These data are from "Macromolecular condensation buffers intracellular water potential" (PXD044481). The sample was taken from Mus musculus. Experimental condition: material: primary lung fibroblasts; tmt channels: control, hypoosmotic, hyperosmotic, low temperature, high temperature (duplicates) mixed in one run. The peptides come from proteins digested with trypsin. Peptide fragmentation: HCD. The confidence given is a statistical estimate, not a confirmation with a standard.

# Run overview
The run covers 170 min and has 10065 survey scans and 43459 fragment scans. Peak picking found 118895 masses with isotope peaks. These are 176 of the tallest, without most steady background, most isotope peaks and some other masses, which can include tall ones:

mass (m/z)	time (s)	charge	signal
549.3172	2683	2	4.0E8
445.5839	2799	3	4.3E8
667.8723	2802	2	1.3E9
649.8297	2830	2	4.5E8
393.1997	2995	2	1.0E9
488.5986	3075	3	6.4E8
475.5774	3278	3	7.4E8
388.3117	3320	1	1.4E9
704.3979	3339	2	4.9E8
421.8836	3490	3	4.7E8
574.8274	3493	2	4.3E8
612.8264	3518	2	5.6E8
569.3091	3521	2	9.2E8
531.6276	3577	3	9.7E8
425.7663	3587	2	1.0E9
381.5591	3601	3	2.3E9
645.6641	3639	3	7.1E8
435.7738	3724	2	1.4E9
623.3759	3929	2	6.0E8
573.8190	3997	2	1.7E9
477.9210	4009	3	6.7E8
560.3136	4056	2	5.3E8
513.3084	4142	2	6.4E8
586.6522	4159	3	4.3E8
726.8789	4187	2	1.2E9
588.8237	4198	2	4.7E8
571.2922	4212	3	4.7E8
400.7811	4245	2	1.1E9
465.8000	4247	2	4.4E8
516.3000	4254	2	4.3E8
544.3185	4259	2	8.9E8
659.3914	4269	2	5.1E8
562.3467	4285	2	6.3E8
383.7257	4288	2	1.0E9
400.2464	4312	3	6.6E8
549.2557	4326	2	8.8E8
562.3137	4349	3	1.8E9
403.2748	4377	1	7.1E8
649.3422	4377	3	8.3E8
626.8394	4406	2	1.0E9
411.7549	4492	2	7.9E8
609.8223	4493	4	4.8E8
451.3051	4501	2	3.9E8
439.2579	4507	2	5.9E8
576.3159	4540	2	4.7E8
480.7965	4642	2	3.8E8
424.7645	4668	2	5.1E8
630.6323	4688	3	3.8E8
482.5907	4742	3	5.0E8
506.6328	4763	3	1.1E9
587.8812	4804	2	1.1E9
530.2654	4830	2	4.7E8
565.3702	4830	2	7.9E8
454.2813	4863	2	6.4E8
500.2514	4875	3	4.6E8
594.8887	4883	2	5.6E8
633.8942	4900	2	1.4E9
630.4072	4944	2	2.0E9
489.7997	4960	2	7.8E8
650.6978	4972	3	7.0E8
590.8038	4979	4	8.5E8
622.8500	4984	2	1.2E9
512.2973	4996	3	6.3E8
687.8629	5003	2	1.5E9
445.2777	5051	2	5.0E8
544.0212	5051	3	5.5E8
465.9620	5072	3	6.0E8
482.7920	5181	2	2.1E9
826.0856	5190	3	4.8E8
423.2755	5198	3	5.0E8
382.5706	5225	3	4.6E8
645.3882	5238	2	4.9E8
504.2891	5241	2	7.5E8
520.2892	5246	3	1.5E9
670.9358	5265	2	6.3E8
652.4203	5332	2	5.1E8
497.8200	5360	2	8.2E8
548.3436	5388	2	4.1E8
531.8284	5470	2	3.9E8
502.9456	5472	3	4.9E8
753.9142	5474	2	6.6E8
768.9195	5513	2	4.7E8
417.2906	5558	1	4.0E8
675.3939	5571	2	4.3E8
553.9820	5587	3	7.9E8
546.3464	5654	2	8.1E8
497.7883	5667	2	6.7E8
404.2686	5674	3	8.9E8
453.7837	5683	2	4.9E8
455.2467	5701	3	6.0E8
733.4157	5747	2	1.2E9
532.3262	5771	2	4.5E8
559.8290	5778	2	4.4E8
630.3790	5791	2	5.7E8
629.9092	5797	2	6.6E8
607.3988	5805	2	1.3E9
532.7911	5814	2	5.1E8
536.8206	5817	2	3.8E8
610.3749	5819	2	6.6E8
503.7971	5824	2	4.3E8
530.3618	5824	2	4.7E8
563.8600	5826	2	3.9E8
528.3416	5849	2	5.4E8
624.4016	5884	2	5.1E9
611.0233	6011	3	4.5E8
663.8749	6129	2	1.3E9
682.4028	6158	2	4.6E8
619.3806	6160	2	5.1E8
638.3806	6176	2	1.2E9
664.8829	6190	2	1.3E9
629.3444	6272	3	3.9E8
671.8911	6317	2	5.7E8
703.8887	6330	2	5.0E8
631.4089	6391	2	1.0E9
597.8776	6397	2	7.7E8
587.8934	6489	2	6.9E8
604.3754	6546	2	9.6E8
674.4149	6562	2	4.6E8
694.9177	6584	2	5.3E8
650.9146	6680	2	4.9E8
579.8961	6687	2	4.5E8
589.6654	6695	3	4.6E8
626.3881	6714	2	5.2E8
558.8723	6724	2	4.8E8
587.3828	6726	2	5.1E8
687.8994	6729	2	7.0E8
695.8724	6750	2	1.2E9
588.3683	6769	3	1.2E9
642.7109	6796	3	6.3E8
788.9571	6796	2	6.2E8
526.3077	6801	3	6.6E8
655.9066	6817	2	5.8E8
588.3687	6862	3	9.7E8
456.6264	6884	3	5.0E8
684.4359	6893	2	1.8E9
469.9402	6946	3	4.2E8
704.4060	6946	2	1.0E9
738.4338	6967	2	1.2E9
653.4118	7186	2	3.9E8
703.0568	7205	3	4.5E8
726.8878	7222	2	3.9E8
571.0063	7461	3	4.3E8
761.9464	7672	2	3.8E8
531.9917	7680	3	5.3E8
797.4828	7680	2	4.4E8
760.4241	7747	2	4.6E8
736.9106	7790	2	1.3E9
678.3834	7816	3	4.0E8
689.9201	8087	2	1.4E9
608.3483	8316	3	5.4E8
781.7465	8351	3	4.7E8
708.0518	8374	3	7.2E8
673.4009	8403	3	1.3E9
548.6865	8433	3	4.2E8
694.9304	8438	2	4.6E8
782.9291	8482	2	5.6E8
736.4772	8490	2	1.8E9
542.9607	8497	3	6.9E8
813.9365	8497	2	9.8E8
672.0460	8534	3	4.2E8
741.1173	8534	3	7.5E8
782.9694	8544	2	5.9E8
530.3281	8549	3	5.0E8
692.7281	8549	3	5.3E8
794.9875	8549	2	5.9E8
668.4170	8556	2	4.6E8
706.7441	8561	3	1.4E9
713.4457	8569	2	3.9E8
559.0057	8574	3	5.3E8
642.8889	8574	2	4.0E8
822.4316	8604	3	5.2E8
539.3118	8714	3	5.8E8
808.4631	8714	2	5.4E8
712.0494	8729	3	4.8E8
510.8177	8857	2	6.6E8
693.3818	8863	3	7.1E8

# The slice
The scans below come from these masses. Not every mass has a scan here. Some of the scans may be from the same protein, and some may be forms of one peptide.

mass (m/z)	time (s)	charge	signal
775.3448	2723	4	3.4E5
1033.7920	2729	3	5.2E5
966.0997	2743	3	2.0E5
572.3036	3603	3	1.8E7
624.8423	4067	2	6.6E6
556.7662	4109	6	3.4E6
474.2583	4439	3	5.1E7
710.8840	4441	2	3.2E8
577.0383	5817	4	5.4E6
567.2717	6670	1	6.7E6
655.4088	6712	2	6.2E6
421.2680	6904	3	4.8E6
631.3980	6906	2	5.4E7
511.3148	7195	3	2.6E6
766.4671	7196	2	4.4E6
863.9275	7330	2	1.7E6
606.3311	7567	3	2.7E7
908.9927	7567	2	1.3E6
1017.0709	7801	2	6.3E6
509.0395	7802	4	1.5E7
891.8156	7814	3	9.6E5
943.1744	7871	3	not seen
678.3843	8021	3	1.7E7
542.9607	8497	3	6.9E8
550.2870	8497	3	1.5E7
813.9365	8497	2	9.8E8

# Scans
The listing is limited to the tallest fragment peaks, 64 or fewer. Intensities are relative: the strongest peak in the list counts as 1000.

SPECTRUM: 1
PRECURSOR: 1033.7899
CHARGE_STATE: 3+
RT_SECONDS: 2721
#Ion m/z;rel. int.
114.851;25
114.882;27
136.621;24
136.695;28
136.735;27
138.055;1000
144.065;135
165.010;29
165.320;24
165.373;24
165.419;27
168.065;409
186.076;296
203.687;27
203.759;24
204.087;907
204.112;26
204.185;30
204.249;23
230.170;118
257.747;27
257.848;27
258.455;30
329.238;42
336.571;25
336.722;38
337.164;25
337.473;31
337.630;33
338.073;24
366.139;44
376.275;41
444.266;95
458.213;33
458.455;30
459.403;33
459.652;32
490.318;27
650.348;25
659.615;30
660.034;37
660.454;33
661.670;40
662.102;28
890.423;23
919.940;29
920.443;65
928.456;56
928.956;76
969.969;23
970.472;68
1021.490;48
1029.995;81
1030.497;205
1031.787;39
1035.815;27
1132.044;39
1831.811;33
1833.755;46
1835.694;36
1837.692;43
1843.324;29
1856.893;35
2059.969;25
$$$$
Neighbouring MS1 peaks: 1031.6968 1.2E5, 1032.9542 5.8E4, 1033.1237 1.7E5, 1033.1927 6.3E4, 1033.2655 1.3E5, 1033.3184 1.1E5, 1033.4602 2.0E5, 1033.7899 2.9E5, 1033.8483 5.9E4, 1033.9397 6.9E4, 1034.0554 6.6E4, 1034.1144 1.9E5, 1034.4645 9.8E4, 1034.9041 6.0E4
Peaks accounted for: 138.055 HexNAc fragment | 144.065 HexNAc fragment | 168.065 HexNAc-2H2O | 186.076 HexNAc-H2O | 204.087 HexNAc | 230.170 cleaved tag | 329.238 b(1) | 366.139 HexHexNAc | 376.275 y(1) | 444.266 b(2) | 490.318 y(2) | 650.348 y(3) | 890.423 b(6) | 928.456 Y0(2+) | 928.956 Y0(2+) M+1 | 1029.995 Y1(2+)
Best hit: [TMT6plex]-VDC[Carbamidomethyl]TANTNTC[Carbamidomethyl]NK[TMT6plex] carrying about 1241 Da of N-glycan of unsettled composition, taking the precursor as the M+2 isotope peak
P(correct): 0.90
Source protein: Protein disulfide-isomerase A3 (Pdia3, P27773)

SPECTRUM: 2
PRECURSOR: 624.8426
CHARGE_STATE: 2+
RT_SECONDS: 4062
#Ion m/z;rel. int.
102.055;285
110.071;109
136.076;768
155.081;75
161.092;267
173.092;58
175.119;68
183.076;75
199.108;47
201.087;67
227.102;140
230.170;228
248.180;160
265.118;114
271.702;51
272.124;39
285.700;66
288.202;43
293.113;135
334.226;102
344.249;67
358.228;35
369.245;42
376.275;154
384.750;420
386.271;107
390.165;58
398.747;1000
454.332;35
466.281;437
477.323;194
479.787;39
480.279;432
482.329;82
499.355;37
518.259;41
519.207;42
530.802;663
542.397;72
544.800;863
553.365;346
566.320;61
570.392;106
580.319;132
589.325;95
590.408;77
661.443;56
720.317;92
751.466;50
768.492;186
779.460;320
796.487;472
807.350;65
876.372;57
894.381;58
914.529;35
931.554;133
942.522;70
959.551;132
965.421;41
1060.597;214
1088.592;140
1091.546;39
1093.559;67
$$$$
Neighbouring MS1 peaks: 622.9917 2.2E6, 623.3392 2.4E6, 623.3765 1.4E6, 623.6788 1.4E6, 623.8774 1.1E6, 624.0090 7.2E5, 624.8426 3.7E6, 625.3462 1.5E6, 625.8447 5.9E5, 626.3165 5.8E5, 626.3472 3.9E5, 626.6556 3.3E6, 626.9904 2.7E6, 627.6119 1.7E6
Peaks accounted for: 102.055 imm E | 136.076 imm Y | 161.092 y(2) | 173.092 internal EA-CO | 183.076 internal EA-H2O | 199.108 internal PE-CO | 201.087 internal EA | 227.102 internal PE | 230.170 cleaved tag | 265.118 internal EY-CO | 272.124 y(3)-H2O | 293.113 internal EY | 334.226 b(4)(2+) | 386.271 b(1) | 390.165 internal PEY | 398.747 b(5)(2+) | 480.279 b(6)(2+) | 482.329 b(2)-NH3 | 499.355 b(2) | 519.207 internal PEYE | 542.397 a(3) | 544.800 b(7)(2+) | 553.365 b(3)-NH3 | 570.392 b(3) | 580.319 b(8)(2+) | 768.492 a(5) | 779.460 b(5)-NH3 | 796.487 b(5) | 931.554 a(6) | 942.522 b(6)-NH3 | 959.551 b(6) | 1060.597 a(7) | 1088.592 b(7)
Best hit: [TMT6plex]-RLAPEYEAA
P(correct): 0.99
Source protein: Protein disulfide-isomerase A3 (Pdia3, P27773)

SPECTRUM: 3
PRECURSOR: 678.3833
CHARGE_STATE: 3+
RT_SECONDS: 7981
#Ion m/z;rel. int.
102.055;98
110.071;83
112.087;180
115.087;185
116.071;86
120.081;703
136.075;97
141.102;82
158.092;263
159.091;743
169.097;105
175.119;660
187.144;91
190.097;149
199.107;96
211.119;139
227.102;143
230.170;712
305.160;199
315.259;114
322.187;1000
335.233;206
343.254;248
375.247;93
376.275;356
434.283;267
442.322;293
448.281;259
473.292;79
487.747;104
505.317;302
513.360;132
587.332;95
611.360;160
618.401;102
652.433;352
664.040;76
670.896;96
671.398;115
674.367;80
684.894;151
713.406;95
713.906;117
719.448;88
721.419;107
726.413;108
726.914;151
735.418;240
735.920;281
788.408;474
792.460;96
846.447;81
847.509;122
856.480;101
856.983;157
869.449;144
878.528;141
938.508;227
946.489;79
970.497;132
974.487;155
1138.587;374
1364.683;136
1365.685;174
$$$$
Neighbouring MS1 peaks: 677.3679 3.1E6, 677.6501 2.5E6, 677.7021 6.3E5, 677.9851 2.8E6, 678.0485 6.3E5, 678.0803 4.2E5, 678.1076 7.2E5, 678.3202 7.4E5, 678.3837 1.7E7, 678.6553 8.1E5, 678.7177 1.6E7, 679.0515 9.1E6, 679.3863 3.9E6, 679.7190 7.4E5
Peaks accounted for: 102.055 imm E | 112.087 imm R-NH3 | 120.081 imm F | 141.102 internal PA-CO | 158.092 y(1)-NH3 | 169.097 internal PA | 175.119 y(1) | 199.107 internal PE-CO | 227.102 internal PE | 230.170 cleaved tag | 305.160 y(2)-NH3 | 315.259 a(1) | 322.187 y(2) | 335.233 b(4)(2+) | 343.254 b(1) | 375.247 b(5)-NH3(2+) | 442.322 b(2) | 448.281 b(6)(2+) | 513.360 b(3) | 611.360 b(10)(2+) | 652.433 b(4)-NH3 | 684.894 b(11)(2+) | 726.413 b(12)-H2O(2+) | 726.914 b(12)-H2O(2+) M+1 | 735.418 b(12)(2+) | 735.920 b(12)(2+) M+1 | 856.480 b(14)(2+) | 856.983 b(14)(2+) M+1 | 869.449 y(7) | 878.528 b(6)-NH3 | 970.497 y(8) | 1138.587 y(10) | 1364.683 y(12) | 1365.685 y(12) M+1
Best hit: [TMT6plex]-LVARPEPATGFTLEFR
P(correct): 0.99
Source protein: Fascin (Fscn1, Q61553)

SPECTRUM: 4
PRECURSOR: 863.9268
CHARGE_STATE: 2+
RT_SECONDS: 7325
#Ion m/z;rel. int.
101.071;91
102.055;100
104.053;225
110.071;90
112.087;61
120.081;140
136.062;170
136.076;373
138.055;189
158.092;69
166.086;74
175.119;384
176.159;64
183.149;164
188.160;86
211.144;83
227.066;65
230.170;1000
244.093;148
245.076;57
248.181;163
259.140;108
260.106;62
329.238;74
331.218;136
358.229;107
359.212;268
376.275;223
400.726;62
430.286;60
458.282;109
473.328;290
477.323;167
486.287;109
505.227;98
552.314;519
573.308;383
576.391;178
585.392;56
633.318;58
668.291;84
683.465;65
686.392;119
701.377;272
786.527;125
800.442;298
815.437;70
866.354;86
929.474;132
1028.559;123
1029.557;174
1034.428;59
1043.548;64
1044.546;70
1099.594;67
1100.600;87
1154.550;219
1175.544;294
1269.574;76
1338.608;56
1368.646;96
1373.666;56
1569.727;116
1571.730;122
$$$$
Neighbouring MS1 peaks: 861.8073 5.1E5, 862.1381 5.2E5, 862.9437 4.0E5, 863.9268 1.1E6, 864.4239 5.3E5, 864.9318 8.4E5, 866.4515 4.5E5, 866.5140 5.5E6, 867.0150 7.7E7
Peaks accounted for: 102.055 imm E | 104.053 imm M | 112.087 imm R-NH3 | 136.076 imm Y | 158.092 y(1)-NH3 | 175.119 y(1) | 230.170 cleaved tag | 244.093 internal NE | 259.140 y(2)-NH3 | 331.218 a(1) | 359.212 b(1) | 430.286 a(2) | 458.282 b(2) | 552.314 y(4) | 573.308 b(3) | 686.392 b(4) | 800.442 b(5) | 929.474 b(6) | 1154.550 y(9) | 1175.544 b(8) | 1269.574 y(10) | 1338.608 b(9) | 1368.646 y(11)
Best hit: [TMT6plex]-EVDLNEMDYLTR
P(correct): 0.99
Source protein: Isopentenyl-diphosphate Delta-isomerase 1 (Idi1, P58044)

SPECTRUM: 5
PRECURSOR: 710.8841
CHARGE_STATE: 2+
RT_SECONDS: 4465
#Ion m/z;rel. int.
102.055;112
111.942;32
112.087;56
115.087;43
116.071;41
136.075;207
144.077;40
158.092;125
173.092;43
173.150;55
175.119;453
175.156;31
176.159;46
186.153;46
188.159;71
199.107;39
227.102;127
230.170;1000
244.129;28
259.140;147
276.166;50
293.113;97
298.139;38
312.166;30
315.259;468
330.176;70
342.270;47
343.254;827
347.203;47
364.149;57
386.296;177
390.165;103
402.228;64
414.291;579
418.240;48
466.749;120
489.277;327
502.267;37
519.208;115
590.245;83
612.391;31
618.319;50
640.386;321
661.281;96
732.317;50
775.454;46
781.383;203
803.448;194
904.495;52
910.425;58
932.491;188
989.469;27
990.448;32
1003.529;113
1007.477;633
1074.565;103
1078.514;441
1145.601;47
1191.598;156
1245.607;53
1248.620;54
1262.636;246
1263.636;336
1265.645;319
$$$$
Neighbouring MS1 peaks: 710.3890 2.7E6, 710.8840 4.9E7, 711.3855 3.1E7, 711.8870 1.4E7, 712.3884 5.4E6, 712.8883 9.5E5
Peaks accounted for: 102.055 imm E | 112.087 imm R-NH3 | 136.075 imm Y | 158.092 y(1)-NH3 | 173.092 internal AT | 175.119 y(1) | 199.107 internal PE-CO | 227.102 internal PE | 230.170 cleaved tag | 244.129 internal AAT | 259.140 y(2)-NH3 | 276.166 y(2) | 293.113 internal EY | 298.139 internal APE | 315.259 a(1) | 330.176 y(3)-NH3 | 343.254 b(1) | 347.203 y(3) | 364.149 internal YEA | 386.296 a(2) | 390.165 internal PEY | 414.291 b(2) | 418.240 y(4) | 489.277 y(5) | 519.208 internal PEYE | 590.245 internal PEYEA | 612.391 a(4) | 618.319 y(6) | 640.386 b(4) | 661.281 internal PEYEAA | 775.454 a(5) | 781.383 y(7) | 803.448 b(5) | 904.495 a(6) | 910.425 y(8) | 932.491 b(6) | 989.469 y(9)-H2O | 990.448 y(9)-NH3 | 1003.529 b(7) | 1007.477 y(9) | 1074.565 b(8) | 1078.514 y(10) | 1145.601 b(9)
Best hit: [TMT6plex]-LAPEYEAAATR
P(correct): 0.99
Source protein: Protein disulfide-isomerase A3 (Pdia3, P27773)

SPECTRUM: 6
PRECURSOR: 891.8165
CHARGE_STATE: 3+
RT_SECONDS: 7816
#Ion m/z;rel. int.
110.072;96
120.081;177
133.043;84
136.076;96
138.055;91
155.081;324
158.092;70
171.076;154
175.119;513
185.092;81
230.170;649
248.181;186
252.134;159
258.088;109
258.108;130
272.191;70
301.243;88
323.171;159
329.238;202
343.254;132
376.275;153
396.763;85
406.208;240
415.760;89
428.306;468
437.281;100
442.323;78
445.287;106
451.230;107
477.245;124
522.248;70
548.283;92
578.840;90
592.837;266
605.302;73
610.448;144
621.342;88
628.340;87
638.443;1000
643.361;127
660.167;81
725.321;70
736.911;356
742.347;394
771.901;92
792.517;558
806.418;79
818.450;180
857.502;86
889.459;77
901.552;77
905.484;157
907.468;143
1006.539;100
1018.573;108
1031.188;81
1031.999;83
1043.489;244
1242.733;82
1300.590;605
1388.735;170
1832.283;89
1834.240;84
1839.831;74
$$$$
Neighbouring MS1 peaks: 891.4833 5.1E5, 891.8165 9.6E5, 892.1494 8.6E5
Peaks accounted for: 120.081 imm F | 133.043 imm C(cam) | 158.092 y(1)-NH3 | 175.119 y(1) | 230.170 cleaved tag | 415.760 b(3)(2+) | 592.837 b(7)(2+) | 643.361 b(8)(2+) | 771.901 b(10)(2+) | 818.450 y(7) | 901.552 b(4) | 905.484 y(8) | 1018.573 y(9) | 1388.735 y(12)
Best hit: [TMT6plex]-K[TMT6plex]ENAPGETPC[Carbamidomethyl]LLSPALFQSR
P(correct): 0.90
Source protein: Protein-associating with the carboxyl-terminal domain of ezrin (Scyl3, Q9DBQ7)

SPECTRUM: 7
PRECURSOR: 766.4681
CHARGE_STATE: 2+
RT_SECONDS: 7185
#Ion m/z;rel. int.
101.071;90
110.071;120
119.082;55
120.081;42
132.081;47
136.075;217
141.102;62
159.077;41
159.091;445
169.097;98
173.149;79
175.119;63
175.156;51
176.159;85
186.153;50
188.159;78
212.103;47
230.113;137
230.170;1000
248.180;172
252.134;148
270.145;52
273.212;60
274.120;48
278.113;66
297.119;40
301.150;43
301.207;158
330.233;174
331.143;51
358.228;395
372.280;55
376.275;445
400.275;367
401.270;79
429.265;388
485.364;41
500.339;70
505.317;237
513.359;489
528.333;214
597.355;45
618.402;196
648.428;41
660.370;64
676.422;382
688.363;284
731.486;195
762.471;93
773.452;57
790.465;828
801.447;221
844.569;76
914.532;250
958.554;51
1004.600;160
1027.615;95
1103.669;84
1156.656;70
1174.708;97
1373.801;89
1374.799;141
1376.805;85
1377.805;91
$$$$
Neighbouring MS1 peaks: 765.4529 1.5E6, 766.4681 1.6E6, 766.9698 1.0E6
Peaks accounted for: 101.071 imm Q | 230.170 cleaved tag | 330.233 a(1) | 331.143 internal AVC[Carbamidomethyl] | 358.228 b(1) | 376.275 y(1) | 401.270 a(2) | 429.265 b(2) | 500.339 a(3) | 505.317 y(2) | 528.333 b(3) | 618.402 y(3) | 660.370 a(4) | 688.363 b(4) | 731.486 y(4) | 773.452 a(5) | 801.447 b(5) | 844.569 y(5) | 914.532 b(6) | 1004.600 y(6) | 1027.615 b(7) | 1103.669 y(7) | 1156.656 b(8) | 1174.708 y(8)
Best hit: [TMT6plex]-QAVC[Carbamidomethyl]ILIEK[TMT6plex]
P(correct): 0.99
Source protein: Tubulin-specific chaperone D (Tbcd, Q8BYA0)

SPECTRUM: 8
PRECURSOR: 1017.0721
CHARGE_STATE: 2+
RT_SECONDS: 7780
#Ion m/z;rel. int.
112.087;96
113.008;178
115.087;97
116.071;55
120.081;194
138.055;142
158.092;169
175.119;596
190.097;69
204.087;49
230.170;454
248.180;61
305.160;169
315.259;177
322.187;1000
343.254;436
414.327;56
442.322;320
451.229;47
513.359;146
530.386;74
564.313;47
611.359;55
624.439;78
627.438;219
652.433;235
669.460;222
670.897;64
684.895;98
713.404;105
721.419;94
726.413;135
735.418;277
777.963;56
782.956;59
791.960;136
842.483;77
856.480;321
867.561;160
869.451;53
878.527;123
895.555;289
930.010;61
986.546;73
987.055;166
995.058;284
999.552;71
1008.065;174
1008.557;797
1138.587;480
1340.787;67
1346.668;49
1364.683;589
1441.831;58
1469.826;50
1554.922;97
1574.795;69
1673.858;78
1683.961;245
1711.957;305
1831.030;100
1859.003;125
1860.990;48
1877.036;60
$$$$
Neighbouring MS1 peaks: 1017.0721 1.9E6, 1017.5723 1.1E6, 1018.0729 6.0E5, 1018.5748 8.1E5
Same neutral mass as scan 3, at another charge, but 3 min earlier. Recurring here: scan 3's b(11)(2+), b(12)(2+), b(14)(2+), y(1), y(2), y(7), y(10) and y(12).
Peaks accounted for: 112.087 imm R-NH3 | 120.081 imm F | 158.092 y(1)-NH3 | 175.119 y(1) | 230.170 cleaved tag | 305.160 y(2)-NH3 | 315.259 a(1) | 322.187 y(2) | 343.254 b(1) | 414.327 a(2) | 442.322 b(2) | 451.229 y(3) | 513.359 b(3) | 564.313 y(4) | 611.359 b(10)(2+) | 652.433 b(4)-NH3 | 669.460 b(4) | 684.895 b(11)(2+) | 726.413 b(12)-H2O(2+) | 735.418 b(12)(2+) | 782.956 b(13)-H2O(2+) | 791.960 b(13)(2+) | 856.480 b(14)(2+) | 867.561 a(6) | 869.451 y(7) | 878.527 b(6)-NH3 | 895.555 b(6) | 930.010 b(15)(2+) | 1008.065 precursor-H2O(2+) | 1008.557 precursor-NH3(2+) | 1138.587 y(10) | 1346.668 y(12)-H2O | 1364.683 y(12) | 1441.831 a(12) | 1469.826 b(12) | 1574.795 y(14)-NH3 | 1673.858 y(15)-NH3 | 1683.961 a(14) | 1711.957 b(14)
Best hit: [TMT6plex]-LVARPEPATGFTLEFR
P(correct): 0.99
Source protein: Fascin (Fscn1, Q61553)

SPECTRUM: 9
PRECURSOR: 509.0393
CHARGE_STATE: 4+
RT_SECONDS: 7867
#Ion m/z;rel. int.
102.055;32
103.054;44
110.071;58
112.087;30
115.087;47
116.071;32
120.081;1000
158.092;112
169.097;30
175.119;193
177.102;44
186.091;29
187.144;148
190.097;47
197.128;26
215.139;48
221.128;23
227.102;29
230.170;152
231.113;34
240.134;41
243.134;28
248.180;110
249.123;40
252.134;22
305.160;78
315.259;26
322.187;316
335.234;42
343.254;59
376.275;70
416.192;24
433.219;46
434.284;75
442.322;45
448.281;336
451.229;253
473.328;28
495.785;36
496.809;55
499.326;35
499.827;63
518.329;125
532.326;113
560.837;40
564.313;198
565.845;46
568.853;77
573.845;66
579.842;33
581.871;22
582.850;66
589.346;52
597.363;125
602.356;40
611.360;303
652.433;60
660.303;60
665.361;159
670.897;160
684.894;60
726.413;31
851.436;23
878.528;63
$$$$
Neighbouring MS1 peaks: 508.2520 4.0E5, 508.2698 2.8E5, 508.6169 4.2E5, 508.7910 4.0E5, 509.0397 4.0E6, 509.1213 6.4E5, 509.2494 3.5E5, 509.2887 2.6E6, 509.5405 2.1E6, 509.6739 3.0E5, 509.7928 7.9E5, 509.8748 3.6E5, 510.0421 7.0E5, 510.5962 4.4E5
The same neutral mass as scan 3, at another charge, but 2 min earlier. The peaks in common include that scan's b(1), b(2), b(4)(2+), b(6)(2+), b(10)(2+), b(11)(2+), y(1) and y(2).
Peaks accounted for: 102.055 imm E | 112.087 imm R-NH3 | 120.081 imm F | 158.092 y(1)-NH3 | 169.097 internal PA | 175.119 y(1) | 187.144 internal TL-CO | 197.128 internal TL-H2O | 215.139 internal TL | 221.128 internal FT-CO | 227.102 internal PE | 230.170 cleaved tag | 231.113 internal FT-H2O | 243.134 internal LE | 249.123 internal FT | 305.160 y(2)-NH3 | 315.259 a(1) | 322.187 y(2) | 335.234 b(4)(2+) | 343.254 b(1) | 433.219 y(3)-H2O | 442.322 b(2) | 448.281 b(6)(2+) | 451.229 y(3) | 496.809 b(7)(2+) | 532.326 b(8)(2+) | 564.313 y(4) | 573.845 b(9)-H2O(2+) | 582.850 b(9)(2+) | 602.356 b(10)-H2O(2+) | 611.360 b(10)(2+) | 652.433 b(4)-NH3 | 665.361 y(5) | 684.894 b(11)(2+) | 726.413 b(12)-H2O(2+) | 851.436 y(7)-H2O | 878.528 b(6)-NH3
Best hit: [TMT6plex]-LVARPEPATGFTLEFR
P(correct): 0.99
Source protein: Fascin (Fscn1, Q61553)

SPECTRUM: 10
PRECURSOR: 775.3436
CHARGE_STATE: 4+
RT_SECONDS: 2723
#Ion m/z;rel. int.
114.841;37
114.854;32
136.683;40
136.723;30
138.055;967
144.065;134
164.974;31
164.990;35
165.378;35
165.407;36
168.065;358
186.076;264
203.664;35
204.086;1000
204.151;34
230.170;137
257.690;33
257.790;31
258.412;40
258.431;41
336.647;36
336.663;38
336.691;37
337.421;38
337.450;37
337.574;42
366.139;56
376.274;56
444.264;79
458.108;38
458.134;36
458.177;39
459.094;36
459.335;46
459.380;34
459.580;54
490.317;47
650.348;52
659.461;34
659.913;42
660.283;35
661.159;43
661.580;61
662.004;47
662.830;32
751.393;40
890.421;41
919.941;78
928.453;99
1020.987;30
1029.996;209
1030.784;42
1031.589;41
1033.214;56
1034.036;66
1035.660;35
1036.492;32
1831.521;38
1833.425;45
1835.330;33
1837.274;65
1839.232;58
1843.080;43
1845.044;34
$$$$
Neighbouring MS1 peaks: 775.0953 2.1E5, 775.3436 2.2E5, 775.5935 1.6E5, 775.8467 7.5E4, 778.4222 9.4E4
Peaks accounted for: 138.055 HexNAc fragment | 144.065 HexNAc fragment | 168.065 HexNAc-2H2O | 186.076 HexNAc-H2O | 204.086 HexNAc | 230.170 cleaved tag | 366.139 HexHexNAc | 376.274 y(1) | 444.264 b(2) | 490.317 y(2) | 650.348 y(3) | 751.393 y(4) | 890.421 b(6) | 928.453 Y0(2+) | 1029.996 Y1(2+)
Best hit: [TMT6plex]-VDC[Carbamidomethyl]TANTNTC[Carbamidomethyl]NK[TMT6plex], glycosylated (about 1241 Da of glycan, composition uncertain), taking the precursor as the M+1 isotope peak
P(correct): 0.90
Source protein: Protein disulfide-isomerase A3 (Pdia3, P27773)

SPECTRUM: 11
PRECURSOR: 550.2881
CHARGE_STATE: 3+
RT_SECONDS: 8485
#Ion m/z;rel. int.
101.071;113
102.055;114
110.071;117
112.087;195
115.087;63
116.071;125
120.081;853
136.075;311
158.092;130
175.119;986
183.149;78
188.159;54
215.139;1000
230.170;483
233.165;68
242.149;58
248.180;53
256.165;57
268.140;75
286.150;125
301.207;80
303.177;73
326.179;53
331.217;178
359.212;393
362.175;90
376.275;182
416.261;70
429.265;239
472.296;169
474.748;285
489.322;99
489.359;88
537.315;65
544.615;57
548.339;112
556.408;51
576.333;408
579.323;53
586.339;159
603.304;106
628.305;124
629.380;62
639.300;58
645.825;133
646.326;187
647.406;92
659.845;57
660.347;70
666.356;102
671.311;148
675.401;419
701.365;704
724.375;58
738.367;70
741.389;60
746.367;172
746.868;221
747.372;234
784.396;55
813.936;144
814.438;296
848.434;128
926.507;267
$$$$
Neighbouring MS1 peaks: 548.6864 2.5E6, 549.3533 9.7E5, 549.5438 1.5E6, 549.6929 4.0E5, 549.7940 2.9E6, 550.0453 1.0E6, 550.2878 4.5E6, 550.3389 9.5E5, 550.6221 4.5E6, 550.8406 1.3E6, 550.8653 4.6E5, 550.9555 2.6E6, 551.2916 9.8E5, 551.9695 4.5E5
Peaks accounted for: none made
Best hit: unidentified

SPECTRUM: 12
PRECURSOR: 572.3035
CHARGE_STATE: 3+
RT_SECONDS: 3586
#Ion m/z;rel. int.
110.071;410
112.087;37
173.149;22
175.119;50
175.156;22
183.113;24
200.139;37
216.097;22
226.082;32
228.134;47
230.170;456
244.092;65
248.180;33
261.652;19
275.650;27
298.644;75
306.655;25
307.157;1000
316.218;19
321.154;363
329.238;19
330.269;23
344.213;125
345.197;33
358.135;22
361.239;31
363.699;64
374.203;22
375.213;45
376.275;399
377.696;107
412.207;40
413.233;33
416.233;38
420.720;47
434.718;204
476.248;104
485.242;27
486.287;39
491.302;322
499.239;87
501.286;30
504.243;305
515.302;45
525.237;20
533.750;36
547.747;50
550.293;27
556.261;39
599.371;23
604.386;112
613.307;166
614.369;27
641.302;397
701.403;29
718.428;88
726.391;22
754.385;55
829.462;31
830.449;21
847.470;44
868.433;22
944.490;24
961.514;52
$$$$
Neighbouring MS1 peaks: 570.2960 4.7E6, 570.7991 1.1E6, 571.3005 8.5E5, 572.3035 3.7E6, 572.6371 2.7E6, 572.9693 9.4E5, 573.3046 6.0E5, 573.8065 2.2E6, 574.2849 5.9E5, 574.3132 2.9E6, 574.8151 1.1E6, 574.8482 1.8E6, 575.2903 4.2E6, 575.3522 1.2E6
Peaks accounted for: 110.071 imm H | 200.139 internal LN-CO | 216.097 internal NE-CO | 226.082 internal NE-H2O | 228.134 internal LN | 230.170 cleaved tag | 244.092 internal NE | 316.218 a(1) | 321.154 b(3)(2+) | 344.213 b(1) | 358.135 internal NEN | 376.275 y(1) | 377.696 b(4)(2+) | 434.718 b(5)(2+) | 476.248 a(2) | 491.302 y(2) | 499.239 b(6)(2+) | 504.243 b(2) | 547.747 b(7)-NH3(2+) | 556.261 b(7)(2+) | 604.386 y(3) | 613.307 a(3) | 641.302 b(3) | 701.403 y(4)-NH3 | 718.428 y(4) | 726.391 a(4) | 754.385 b(4) | 829.462 y(5)-H2O | 830.449 y(5)-NH3 | 847.470 y(5) | 868.433 b(5) | 944.490 y(6)-NH3 | 961.514 y(6)
Best hit: [TMT6plex]-NC[Carbamidomethyl]HLNENIDK[TMT6plex]
P(correct): 0.99
Source protein: Isopentenyl-diphosphate Delta-isomerase 1 (Idi1, P58044)

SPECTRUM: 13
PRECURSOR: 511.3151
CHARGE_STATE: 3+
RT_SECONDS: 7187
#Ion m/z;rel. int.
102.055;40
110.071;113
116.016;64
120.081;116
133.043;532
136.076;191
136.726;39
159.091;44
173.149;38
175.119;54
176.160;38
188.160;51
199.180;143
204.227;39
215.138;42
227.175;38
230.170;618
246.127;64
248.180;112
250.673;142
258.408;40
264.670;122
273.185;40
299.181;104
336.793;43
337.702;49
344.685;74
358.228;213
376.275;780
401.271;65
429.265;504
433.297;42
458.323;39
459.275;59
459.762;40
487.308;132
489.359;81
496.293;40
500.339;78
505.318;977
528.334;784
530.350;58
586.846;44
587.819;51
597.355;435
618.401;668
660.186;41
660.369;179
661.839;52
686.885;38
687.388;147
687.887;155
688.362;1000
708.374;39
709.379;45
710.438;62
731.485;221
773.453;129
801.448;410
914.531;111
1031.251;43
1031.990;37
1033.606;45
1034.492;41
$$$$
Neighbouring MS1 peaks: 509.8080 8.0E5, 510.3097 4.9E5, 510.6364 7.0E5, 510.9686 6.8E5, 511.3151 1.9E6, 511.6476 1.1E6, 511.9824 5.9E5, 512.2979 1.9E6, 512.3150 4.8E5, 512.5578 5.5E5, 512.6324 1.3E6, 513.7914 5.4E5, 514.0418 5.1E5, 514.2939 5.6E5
The same neutral mass as scan 7, at another charge and at about the same time. Shared peaks include that scan's b(3), b(4), b(5), b(6), y(1), y(2), y(3) and y(4).
Peaks accounted for: 102.055 imm E | 133.043 imm C(cam) | 199.180 internal IL-CO | 227.175 internal IL | 230.170 cleaved tag | 358.228 b(1) | 376.275 y(1) | 401.271 a(2) | 429.265 b(2) | 487.308 y(2)-H2O | 500.339 a(3) | 505.318 y(2) | 528.334 b(3) | 618.401 y(3) | 660.369 a(4) | 688.362 b(4) | 731.485 y(4) | 773.453 a(5) | 801.448 b(5) | 914.531 b(6)
Best hit: [TMT6plex]-QAVC[Carbamidomethyl]ILIEK[TMT6plex]
P(correct): 0.99
Source protein: Tubulin-specific chaperone D (Tbcd, Q8BYA0)

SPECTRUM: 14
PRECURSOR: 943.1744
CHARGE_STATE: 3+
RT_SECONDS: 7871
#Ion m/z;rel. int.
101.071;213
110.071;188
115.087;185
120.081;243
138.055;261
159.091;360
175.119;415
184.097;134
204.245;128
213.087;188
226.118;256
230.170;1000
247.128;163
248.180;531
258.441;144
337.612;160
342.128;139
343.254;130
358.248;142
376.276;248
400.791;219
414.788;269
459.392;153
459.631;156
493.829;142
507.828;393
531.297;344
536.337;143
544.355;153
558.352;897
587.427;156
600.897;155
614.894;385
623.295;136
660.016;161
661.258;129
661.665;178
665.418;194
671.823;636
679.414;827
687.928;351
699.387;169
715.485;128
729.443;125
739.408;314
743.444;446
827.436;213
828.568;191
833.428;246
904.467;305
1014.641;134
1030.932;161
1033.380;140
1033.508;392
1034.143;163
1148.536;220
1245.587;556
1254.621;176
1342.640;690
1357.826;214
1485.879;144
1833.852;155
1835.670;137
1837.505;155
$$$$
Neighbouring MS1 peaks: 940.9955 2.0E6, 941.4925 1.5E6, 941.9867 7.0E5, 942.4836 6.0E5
Peaks accounted for: 101.071 imm Q | 159.091 imm W | 175.119 y(1) | 213.087 internal PD | 226.118 internal QP | 230.170 cleaved tag | 342.128 internal PDE | 358.248 b(2)(2+) | 414.788 b(3)(2+) | 507.828 b(4)(2+) | 558.352 b(5)(2+) | 587.427 b(1) | 614.894 b(6)(2+) | 623.295 y(12)(2+) | 671.823 y(13)(2+) | 679.414 b(7)(2+) | 715.485 b(2) | 743.444 b(8)(2+) | 828.568 b(3) | 833.428 y(8) | 904.467 y(9) | 1014.641 b(4) | 1033.508 y(10) | 1148.536 y(11) | 1245.587 y(12) | 1342.640 y(13) | 1357.826 b(7) | 1485.879 b(8)
Best hit: [TMT6plex]-K[TMT6plex]QIWTLEQPPDEAGSAAVC[Carbamidomethyl]LR
P(correct): 0.99
Source protein: Fascin (Fscn1, Q61553)

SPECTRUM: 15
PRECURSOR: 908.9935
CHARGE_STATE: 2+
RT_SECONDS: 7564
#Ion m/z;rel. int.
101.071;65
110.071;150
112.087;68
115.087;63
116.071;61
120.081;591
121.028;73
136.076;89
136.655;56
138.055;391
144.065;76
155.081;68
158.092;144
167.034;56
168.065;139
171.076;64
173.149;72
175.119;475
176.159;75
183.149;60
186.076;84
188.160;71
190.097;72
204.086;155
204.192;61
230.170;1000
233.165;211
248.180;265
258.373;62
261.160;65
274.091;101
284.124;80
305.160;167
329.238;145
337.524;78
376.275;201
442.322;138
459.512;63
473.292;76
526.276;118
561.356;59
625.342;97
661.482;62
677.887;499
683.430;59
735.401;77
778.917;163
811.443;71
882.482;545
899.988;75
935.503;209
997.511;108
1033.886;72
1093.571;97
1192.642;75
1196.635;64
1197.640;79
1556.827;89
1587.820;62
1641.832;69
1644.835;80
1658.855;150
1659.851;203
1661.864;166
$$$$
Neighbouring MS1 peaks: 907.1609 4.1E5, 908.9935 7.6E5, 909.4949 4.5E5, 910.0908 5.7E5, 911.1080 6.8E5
Peaks accounted for: 112.087 imm R-NH3 | 120.081 imm F | 158.092 y(1)-NH3 | 175.119 y(1) | 230.170 cleaved tag | 233.165 a(2) | 261.160 b(2) | 305.160 y(2)-NH3 | 473.292 internal DK[TMT6plex] | 526.276 y(4) | 625.342 y(5) | 677.887 y(10)(2+) | 735.401 y(11)(2+) | 778.917 y(12)(2+) | 811.443 y(7) | 882.482 y(8) | 899.988 precursor-H2O(2+) | 935.503 b(6) | 997.511 y(9) | 1093.571 b(8) | 1192.642 b(9) | 1556.827 y(12)
Best hit: FISDK[TMT6plex]DASVVGFFR
P(correct): 0.99
Source protein: Protein disulfide-isomerase A3 (Pdia3, P27773)

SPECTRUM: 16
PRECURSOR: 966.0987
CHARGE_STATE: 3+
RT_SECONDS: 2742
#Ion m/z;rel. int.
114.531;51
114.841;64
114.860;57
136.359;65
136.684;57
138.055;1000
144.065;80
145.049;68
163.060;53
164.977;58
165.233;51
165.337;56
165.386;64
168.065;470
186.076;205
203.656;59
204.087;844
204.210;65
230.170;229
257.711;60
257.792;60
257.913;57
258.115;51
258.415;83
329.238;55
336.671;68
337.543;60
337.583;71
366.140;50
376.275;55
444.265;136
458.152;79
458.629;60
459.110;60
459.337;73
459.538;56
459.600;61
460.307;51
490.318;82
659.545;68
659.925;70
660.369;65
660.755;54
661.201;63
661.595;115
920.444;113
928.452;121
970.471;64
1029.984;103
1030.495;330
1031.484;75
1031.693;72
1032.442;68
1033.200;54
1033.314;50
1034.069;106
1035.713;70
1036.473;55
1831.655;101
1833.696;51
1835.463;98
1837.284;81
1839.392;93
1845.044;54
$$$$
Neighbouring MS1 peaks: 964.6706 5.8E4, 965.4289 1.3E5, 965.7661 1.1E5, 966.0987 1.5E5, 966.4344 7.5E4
Peaks accounted for: 138.055 HexNAc fragment | 144.065 HexNAc fragment | 168.065 HexNAc-2H2O | 186.076 HexNAc-H2O | 204.087 HexNAc | 230.170 cleaved tag | 329.238 b(1) | 366.140 HexHexNAc | 376.275 y(1) | 444.265 b(2) | 490.318 y(2) | 928.452 Y0(2+) | 1029.984 Y1(2+)
Best hit: [TMT6plex]-VDC[Carbamidomethyl]TANTNTC[Carbamidomethyl]NK[TMT6plex] plus an N-glycan near 1038 Da; its composition is open, taking the precursor as the M+2 isotope peak
P(correct): 0.90
Source protein: Protein disulfide-isomerase A3 (Pdia3, P27773)

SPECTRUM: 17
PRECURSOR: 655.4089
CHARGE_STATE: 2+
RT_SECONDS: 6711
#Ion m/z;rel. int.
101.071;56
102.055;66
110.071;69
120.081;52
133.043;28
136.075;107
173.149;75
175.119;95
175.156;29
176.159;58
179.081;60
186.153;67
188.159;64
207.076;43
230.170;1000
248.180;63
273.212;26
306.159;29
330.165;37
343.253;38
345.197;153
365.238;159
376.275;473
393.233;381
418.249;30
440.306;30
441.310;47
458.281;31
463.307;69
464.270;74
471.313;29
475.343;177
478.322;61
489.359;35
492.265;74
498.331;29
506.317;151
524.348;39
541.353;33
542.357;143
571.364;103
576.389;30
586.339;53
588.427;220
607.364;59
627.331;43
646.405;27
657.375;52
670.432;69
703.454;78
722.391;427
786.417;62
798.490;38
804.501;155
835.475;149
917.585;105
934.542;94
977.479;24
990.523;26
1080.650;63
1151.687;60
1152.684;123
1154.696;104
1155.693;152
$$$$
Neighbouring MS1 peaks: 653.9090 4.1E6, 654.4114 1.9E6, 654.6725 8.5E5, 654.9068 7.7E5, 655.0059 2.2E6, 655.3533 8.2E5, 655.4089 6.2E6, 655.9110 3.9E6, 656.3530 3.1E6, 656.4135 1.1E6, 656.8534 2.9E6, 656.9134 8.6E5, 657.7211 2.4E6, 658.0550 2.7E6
Peaks accounted for: 136.075 imm Y | 230.170 cleaved tag | 330.165 internal ITD | 365.238 a(1) | 376.275 y(1) | 393.233 b(1) | 475.343 y(2) | 478.322 a(2) | 506.317 b(2) | 588.427 y(3) | 607.364 b(3) | 646.405 precursor-H2O(2+) | 703.454 y(4) | 722.391 b(4) | 804.501 y(5) | 835.475 b(5) | 917.585 y(6) | 934.542 b(6)
Best hit: [TMT6plex]-YITDIVK[TMT6plex]
P(correct): 0.99
Source protein: Small subunit processome component 20 homolog (Utp20, Q5XG71)

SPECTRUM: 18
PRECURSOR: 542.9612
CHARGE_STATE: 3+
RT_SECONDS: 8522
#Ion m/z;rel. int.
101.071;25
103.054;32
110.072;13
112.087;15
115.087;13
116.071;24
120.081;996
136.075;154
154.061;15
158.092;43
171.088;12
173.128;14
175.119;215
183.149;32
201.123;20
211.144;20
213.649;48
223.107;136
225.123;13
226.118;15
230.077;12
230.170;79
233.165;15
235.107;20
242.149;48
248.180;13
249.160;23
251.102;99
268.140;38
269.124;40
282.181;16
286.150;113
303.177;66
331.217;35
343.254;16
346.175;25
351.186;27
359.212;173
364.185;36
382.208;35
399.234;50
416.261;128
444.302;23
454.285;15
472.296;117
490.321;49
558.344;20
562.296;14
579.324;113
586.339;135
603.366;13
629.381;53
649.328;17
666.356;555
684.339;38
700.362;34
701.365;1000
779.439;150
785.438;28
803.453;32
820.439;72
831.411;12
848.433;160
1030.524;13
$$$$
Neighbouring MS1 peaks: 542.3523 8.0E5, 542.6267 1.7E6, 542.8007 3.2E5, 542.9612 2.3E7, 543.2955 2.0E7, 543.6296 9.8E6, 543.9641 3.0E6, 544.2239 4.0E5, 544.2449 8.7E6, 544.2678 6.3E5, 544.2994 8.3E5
Peaks accounted for: 101.071 imm Q | 112.087 imm R-NH3 | 120.081 imm F | 136.075 imm Y | 158.092 y(1)-NH3 | 173.128 internal IS-CO | 175.119 y(1) | 201.123 internal IS | 223.107 internal SY-CO | 230.077 internal ND | 230.170 cleaved tag | 242.149 internal LQ | 251.102 internal SY | 286.150 y(2)-NH3 | 303.177 y(2) | 331.217 a(1) | 346.175 internal ISY-H2O | 359.212 b(1) | 364.185 internal ISY | 399.234 y(3)-NH3 | 416.261 y(3) | 444.302 a(2) | 454.285 b(2)-H2O | 472.296 b(2) | 558.344 a(3) | 562.296 y(4)-NH3 | 579.324 y(4) | 586.339 b(3) | 649.328 y(5)-NH3 | 666.356 y(5) | 684.339 b(4)-NH3 | 701.365 b(4) | 779.439 y(6) | 820.439 a(5) | 831.411 b(5)-NH3 | 848.433 b(5)
Best hit: [TMT6plex]-ELNDFISYLQR
P(correct): 0.99
Source protein: Protein disulfide-isomerase A3 (Pdia3, P27773)

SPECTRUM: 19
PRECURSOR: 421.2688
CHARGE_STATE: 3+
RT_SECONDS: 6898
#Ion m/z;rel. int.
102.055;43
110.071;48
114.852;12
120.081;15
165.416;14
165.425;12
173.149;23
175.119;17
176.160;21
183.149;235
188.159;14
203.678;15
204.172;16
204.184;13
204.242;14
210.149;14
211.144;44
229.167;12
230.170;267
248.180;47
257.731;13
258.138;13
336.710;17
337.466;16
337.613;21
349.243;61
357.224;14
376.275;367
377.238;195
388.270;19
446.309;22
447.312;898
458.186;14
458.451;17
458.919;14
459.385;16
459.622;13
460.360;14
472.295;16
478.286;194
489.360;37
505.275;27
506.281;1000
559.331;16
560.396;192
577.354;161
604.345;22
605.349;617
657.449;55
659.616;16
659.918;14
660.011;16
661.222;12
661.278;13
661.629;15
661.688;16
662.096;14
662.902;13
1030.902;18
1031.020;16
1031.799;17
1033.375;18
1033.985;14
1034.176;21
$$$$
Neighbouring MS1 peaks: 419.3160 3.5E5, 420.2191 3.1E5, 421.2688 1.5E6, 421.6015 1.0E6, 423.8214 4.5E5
Peaks accounted for: 102.055 imm E | 120.081 imm F | 183.149 internal PI-CO | 211.144 internal PI | 230.170 cleaved tag | 349.243 a(1) | 376.275 y(1) | 377.238 b(1) | 447.312 y(2) | 478.286 a(2) | 506.281 b(2) | 560.396 y(3) | 577.354 a(3) | 605.349 b(3) | 657.449 y(4)
Best hit: [TMT6plex]-FEVPIAK[TMT6plex]
P(correct): 0.98
Source protein: COMM domain-containing protein 5 (Commd5, Q8R395)

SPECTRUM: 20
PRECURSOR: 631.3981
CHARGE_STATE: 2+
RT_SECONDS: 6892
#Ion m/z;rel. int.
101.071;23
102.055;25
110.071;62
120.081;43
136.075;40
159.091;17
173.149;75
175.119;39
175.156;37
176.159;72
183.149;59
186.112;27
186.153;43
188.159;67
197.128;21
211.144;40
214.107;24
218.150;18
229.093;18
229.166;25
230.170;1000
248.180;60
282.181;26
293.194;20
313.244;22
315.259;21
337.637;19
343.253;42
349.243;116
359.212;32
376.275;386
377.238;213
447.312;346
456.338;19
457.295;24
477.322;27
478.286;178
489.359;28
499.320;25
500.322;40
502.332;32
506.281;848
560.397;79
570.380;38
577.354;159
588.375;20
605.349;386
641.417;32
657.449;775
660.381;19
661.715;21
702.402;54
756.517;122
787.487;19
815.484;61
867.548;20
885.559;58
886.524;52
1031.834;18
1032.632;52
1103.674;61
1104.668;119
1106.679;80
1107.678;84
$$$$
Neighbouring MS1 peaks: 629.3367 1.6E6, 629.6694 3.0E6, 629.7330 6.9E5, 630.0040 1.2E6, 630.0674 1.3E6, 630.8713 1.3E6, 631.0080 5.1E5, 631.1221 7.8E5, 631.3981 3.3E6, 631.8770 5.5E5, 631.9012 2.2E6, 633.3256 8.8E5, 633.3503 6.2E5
The same neutral mass as scan 19, in a different charge state and at about the same time. Shared peaks include that scan's b(1), b(2), b(3), y(1), y(2), y(3) and y(4).
Peaks accounted for: 102.055 imm E | 120.081 imm F | 183.149 internal PI-CO | 197.128 internal VP | 211.144 internal PI | 230.170 cleaved tag | 282.181 internal PIA | 349.243 a(1) | 376.275 y(1) | 377.238 b(1) | 447.312 y(2) | 478.286 a(2) | 506.281 b(2) | 560.397 y(3) | 577.354 a(3) | 605.349 b(3) | 657.449 y(4) | 702.402 b(4) | 756.517 y(5) | 787.487 a(5) | 815.484 b(5) | 867.548 y(6)-H2O | 885.559 y(6) | 886.524 b(6)
Best hit: [TMT6plex]-FEVPIAK[TMT6plex]
P(correct): 0.99
Source protein: COMM domain-containing protein 5 (Commd5, Q8R395)

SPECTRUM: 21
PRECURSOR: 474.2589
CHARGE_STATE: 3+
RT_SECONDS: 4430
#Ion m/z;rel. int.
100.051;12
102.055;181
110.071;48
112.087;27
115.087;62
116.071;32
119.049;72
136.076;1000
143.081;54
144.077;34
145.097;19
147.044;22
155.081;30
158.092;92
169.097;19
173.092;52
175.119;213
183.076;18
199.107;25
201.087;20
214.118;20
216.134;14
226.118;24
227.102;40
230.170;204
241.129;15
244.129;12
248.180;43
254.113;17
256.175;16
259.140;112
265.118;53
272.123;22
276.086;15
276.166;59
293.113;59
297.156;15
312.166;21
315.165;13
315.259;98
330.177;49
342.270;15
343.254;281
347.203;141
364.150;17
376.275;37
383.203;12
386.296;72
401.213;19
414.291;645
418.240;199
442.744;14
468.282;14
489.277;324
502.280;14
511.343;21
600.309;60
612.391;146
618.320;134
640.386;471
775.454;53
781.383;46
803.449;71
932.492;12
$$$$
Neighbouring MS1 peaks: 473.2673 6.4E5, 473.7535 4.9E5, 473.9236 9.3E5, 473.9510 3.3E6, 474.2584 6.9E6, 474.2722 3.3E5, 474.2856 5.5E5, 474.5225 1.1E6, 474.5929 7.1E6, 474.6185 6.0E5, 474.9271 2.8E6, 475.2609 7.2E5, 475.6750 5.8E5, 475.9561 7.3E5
The same neutral mass as scan 5, at another charge. The peaks in common include scan 5's b(6), y(1), y(2), y(3), y(4), y(5), y(6) and y(7).
Peaks accounted for: 102.055 imm E | 112.087 imm R-NH3 | 115.087 internal AA-CO | 136.076 imm Y | 143.081 internal AA | 145.097 internal AT-CO | 155.081 internal AT-H2O | 158.092 y(1)-NH3 | 169.097 internal AP | 173.092 internal AT | 175.119 y(1) | 183.076 internal EA-H2O | 199.107 internal PE-CO | 201.087 internal EA | 214.118 internal AAA | 226.118 internal AAT-H2O | 227.102 internal PE | 230.170 cleaved tag | 244.129 internal AAT | 254.113 internal EAA-H2O | 259.140 y(2)-NH3 | 265.118 internal EY-CO | 272.123 internal EAA | 276.166 y(2) | 293.113 internal EY | 315.165 internal AAAT | 315.259 a(1) | 330.177 y(3)-NH3 | 343.254 b(1) | 347.203 y(3) | 364.150 internal YEA | 386.296 a(2) | 401.213 y(4)-NH3 | 414.291 b(2) | 418.240 y(4) | 489.277 y(5) | 511.343 b(3) | 600.309 y(6)-H2O | 612.391 a(4) | 618.320 y(6) | 640.386 b(4) | 775.454 a(5) | 781.383 y(7) | 803.449 b(5) | 932.492 b(6)
Best hit: [TMT6plex]-LAPEYEAAATR
P(correct): 0.99
Source protein: Protein disulfide-isomerase A3 (Pdia3, P27773)

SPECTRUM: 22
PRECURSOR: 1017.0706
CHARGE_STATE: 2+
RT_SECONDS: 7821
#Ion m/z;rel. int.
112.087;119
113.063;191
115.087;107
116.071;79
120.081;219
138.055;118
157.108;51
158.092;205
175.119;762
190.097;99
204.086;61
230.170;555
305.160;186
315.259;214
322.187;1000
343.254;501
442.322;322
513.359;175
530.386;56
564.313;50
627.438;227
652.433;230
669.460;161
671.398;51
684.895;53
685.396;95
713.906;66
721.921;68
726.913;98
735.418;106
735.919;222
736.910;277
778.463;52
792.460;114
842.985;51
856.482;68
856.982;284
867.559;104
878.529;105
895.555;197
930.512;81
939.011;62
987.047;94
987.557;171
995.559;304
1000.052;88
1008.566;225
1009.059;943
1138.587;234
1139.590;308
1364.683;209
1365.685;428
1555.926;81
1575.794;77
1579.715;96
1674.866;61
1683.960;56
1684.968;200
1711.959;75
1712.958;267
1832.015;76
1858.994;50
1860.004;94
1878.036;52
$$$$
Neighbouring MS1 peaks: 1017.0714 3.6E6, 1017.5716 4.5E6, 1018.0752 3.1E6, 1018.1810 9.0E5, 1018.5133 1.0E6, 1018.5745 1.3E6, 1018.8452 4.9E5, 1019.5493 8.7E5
Same neutral mass as scan 3, in a different charge state, but 3 min earlier. Recurring here: that scan's b(3), b(11)(2+), b(12)(2+), b(14)(2+), y(1), y(2), y(10) and y(12).
Peaks accounted for: 112.087 imm R-NH3 | 120.081 imm F | 157.108 y(1)-H2O | 158.092 y(1)-NH3 | 175.119 y(1) | 230.170 cleaved tag | 305.160 y(2)-NH3 | 315.259 a(1) | 322.187 y(2) | 343.254 b(1) | 442.322 b(2) | 513.359 b(3) | 564.313 y(4) | 652.433 b(4)-NH3 | 669.460 b(4) | 684.895 b(11)(2+) | 735.418 b(12)(2+) | 856.482 b(14)(2+) | 867.559 a(6) | 878.529 b(6)-NH3 | 895.555 b(6) | 1008.566 precursor-NH3(2+) | 1138.587 y(10) | 1139.590 y(10) M+1 | 1364.683 y(12) | 1683.960 a(14) | 1711.959 b(14)
Best hit: [TMT6plex]-LVARPEPATGFTLEFR
P(correct): 0.99
Source protein: Fascin (Fscn1, Q61553)

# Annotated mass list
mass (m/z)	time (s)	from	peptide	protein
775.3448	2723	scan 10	[TMT6plex]-VDC[Carbamidomethyl]TANTNTC[Carbamidomethyl]NK[TMT6plex] with an N-glycan of about 1241 Da, composition not settled, taking the precursor as the M+1 isotope peak	Pdia3
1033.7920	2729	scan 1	[TMT6plex]-VDC[Carbamidomethyl]TANTNTC[Carbamidomethyl]NK[TMT6plex], glycosylated (about 1241 Da of glycan, composition uncertain), taking the precursor as the M+2 isotope peak	Pdia3
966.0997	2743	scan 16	[TMT6plex]-VDC[Carbamidomethyl]TANTNTC[Carbamidomethyl]NK[TMT6plex] carrying about 1038 Da of N-glycan of unsettled composition, taking the precursor as the M+2 isotope peak	Pdia3
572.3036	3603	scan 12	[TMT6plex]-NC[Carbamidomethyl]HLNENIDK[TMT6plex]	Idi1
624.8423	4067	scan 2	[TMT6plex]-RLAPEYEAA	Pdia3
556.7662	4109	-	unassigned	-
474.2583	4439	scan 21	[TMT6plex]-LAPEYEAAATR	Pdia3
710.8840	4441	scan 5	[TMT6plex]-LAPEYEAAATR	Pdia3
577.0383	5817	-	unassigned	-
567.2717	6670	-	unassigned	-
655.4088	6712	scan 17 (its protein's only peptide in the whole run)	[TMT6plex]-YITDIVK[TMT6plex]	Utp20 (rests on one peptide)
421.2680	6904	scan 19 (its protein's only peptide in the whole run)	[TMT6plex]-FEVPIAK[TMT6plex]	Commd5 (rests on one peptide)
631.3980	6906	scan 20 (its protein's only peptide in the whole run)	[TMT6plex]-FEVPIAK[TMT6plex]	Commd5 (rests on one peptide)
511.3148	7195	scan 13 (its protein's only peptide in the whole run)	[TMT6plex]-QAVC[Carbamidomethyl]ILIEK[TMT6plex]	Tbcd (rests on one peptide)
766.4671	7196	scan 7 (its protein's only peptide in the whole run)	[TMT6plex]-QAVC[Carbamidomethyl]ILIEK[TMT6plex]	Tbcd (rests on one peptide)
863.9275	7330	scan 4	[TMT6plex]-EVDLNEMDYLTR	Idi1
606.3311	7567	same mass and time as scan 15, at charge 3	FISDK[TMT6plex]DASVVGFFR	Pdia3
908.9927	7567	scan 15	FISDK[TMT6plex]DASVVGFFR	Pdia3
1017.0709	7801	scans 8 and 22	[TMT6plex]-LVARPEPATGFTLEFR	Fscn1
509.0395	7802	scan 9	[TMT6plex]-LVARPEPATGFTLEFR	Fscn1
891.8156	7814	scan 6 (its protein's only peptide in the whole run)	[TMT6plex]-K[TMT6plex]ENAPGETPC[Carbamidomethyl]LLSPALFQSR	Scyl3 (rests on one peptide)
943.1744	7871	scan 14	[TMT6plex]-K[TMT6plex]QIWTLEQPPDEAGSAAVC[Carbamidomethyl]LR	Fscn1
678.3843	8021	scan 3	[TMT6plex]-LVARPEPATGFTLEFR	Fscn1
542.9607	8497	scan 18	[TMT6plex]-ELNDFISYLQR	Pdia3
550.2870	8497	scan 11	unassigned	-
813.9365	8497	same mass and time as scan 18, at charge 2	[TMT6plex]-ELNDFISYLQR	Pdia3

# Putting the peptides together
- Scans 1, 2, 5, 10, 15, 16, 18 and 21: 5 peptides of Protein disulfide-isomerase A3 (Pdia3, P27773). These scans cover residues 62-73, 83-94, 148-161 and 472-482 of its 505 residues.
- Scans 3, 8, 9, 14 and 22: 2 peptides of Fascin (Fscn1, Q61553). These scans cover residues 43-63 and 202-217 of its 493 residues.
- Scans 4 and 12: 2 peptides of Isopentenyl-diphosphate Delta-isomerase 1 (Idi1, P58044). These scans cover residues 38-47 and 122-133 of its 227 residues.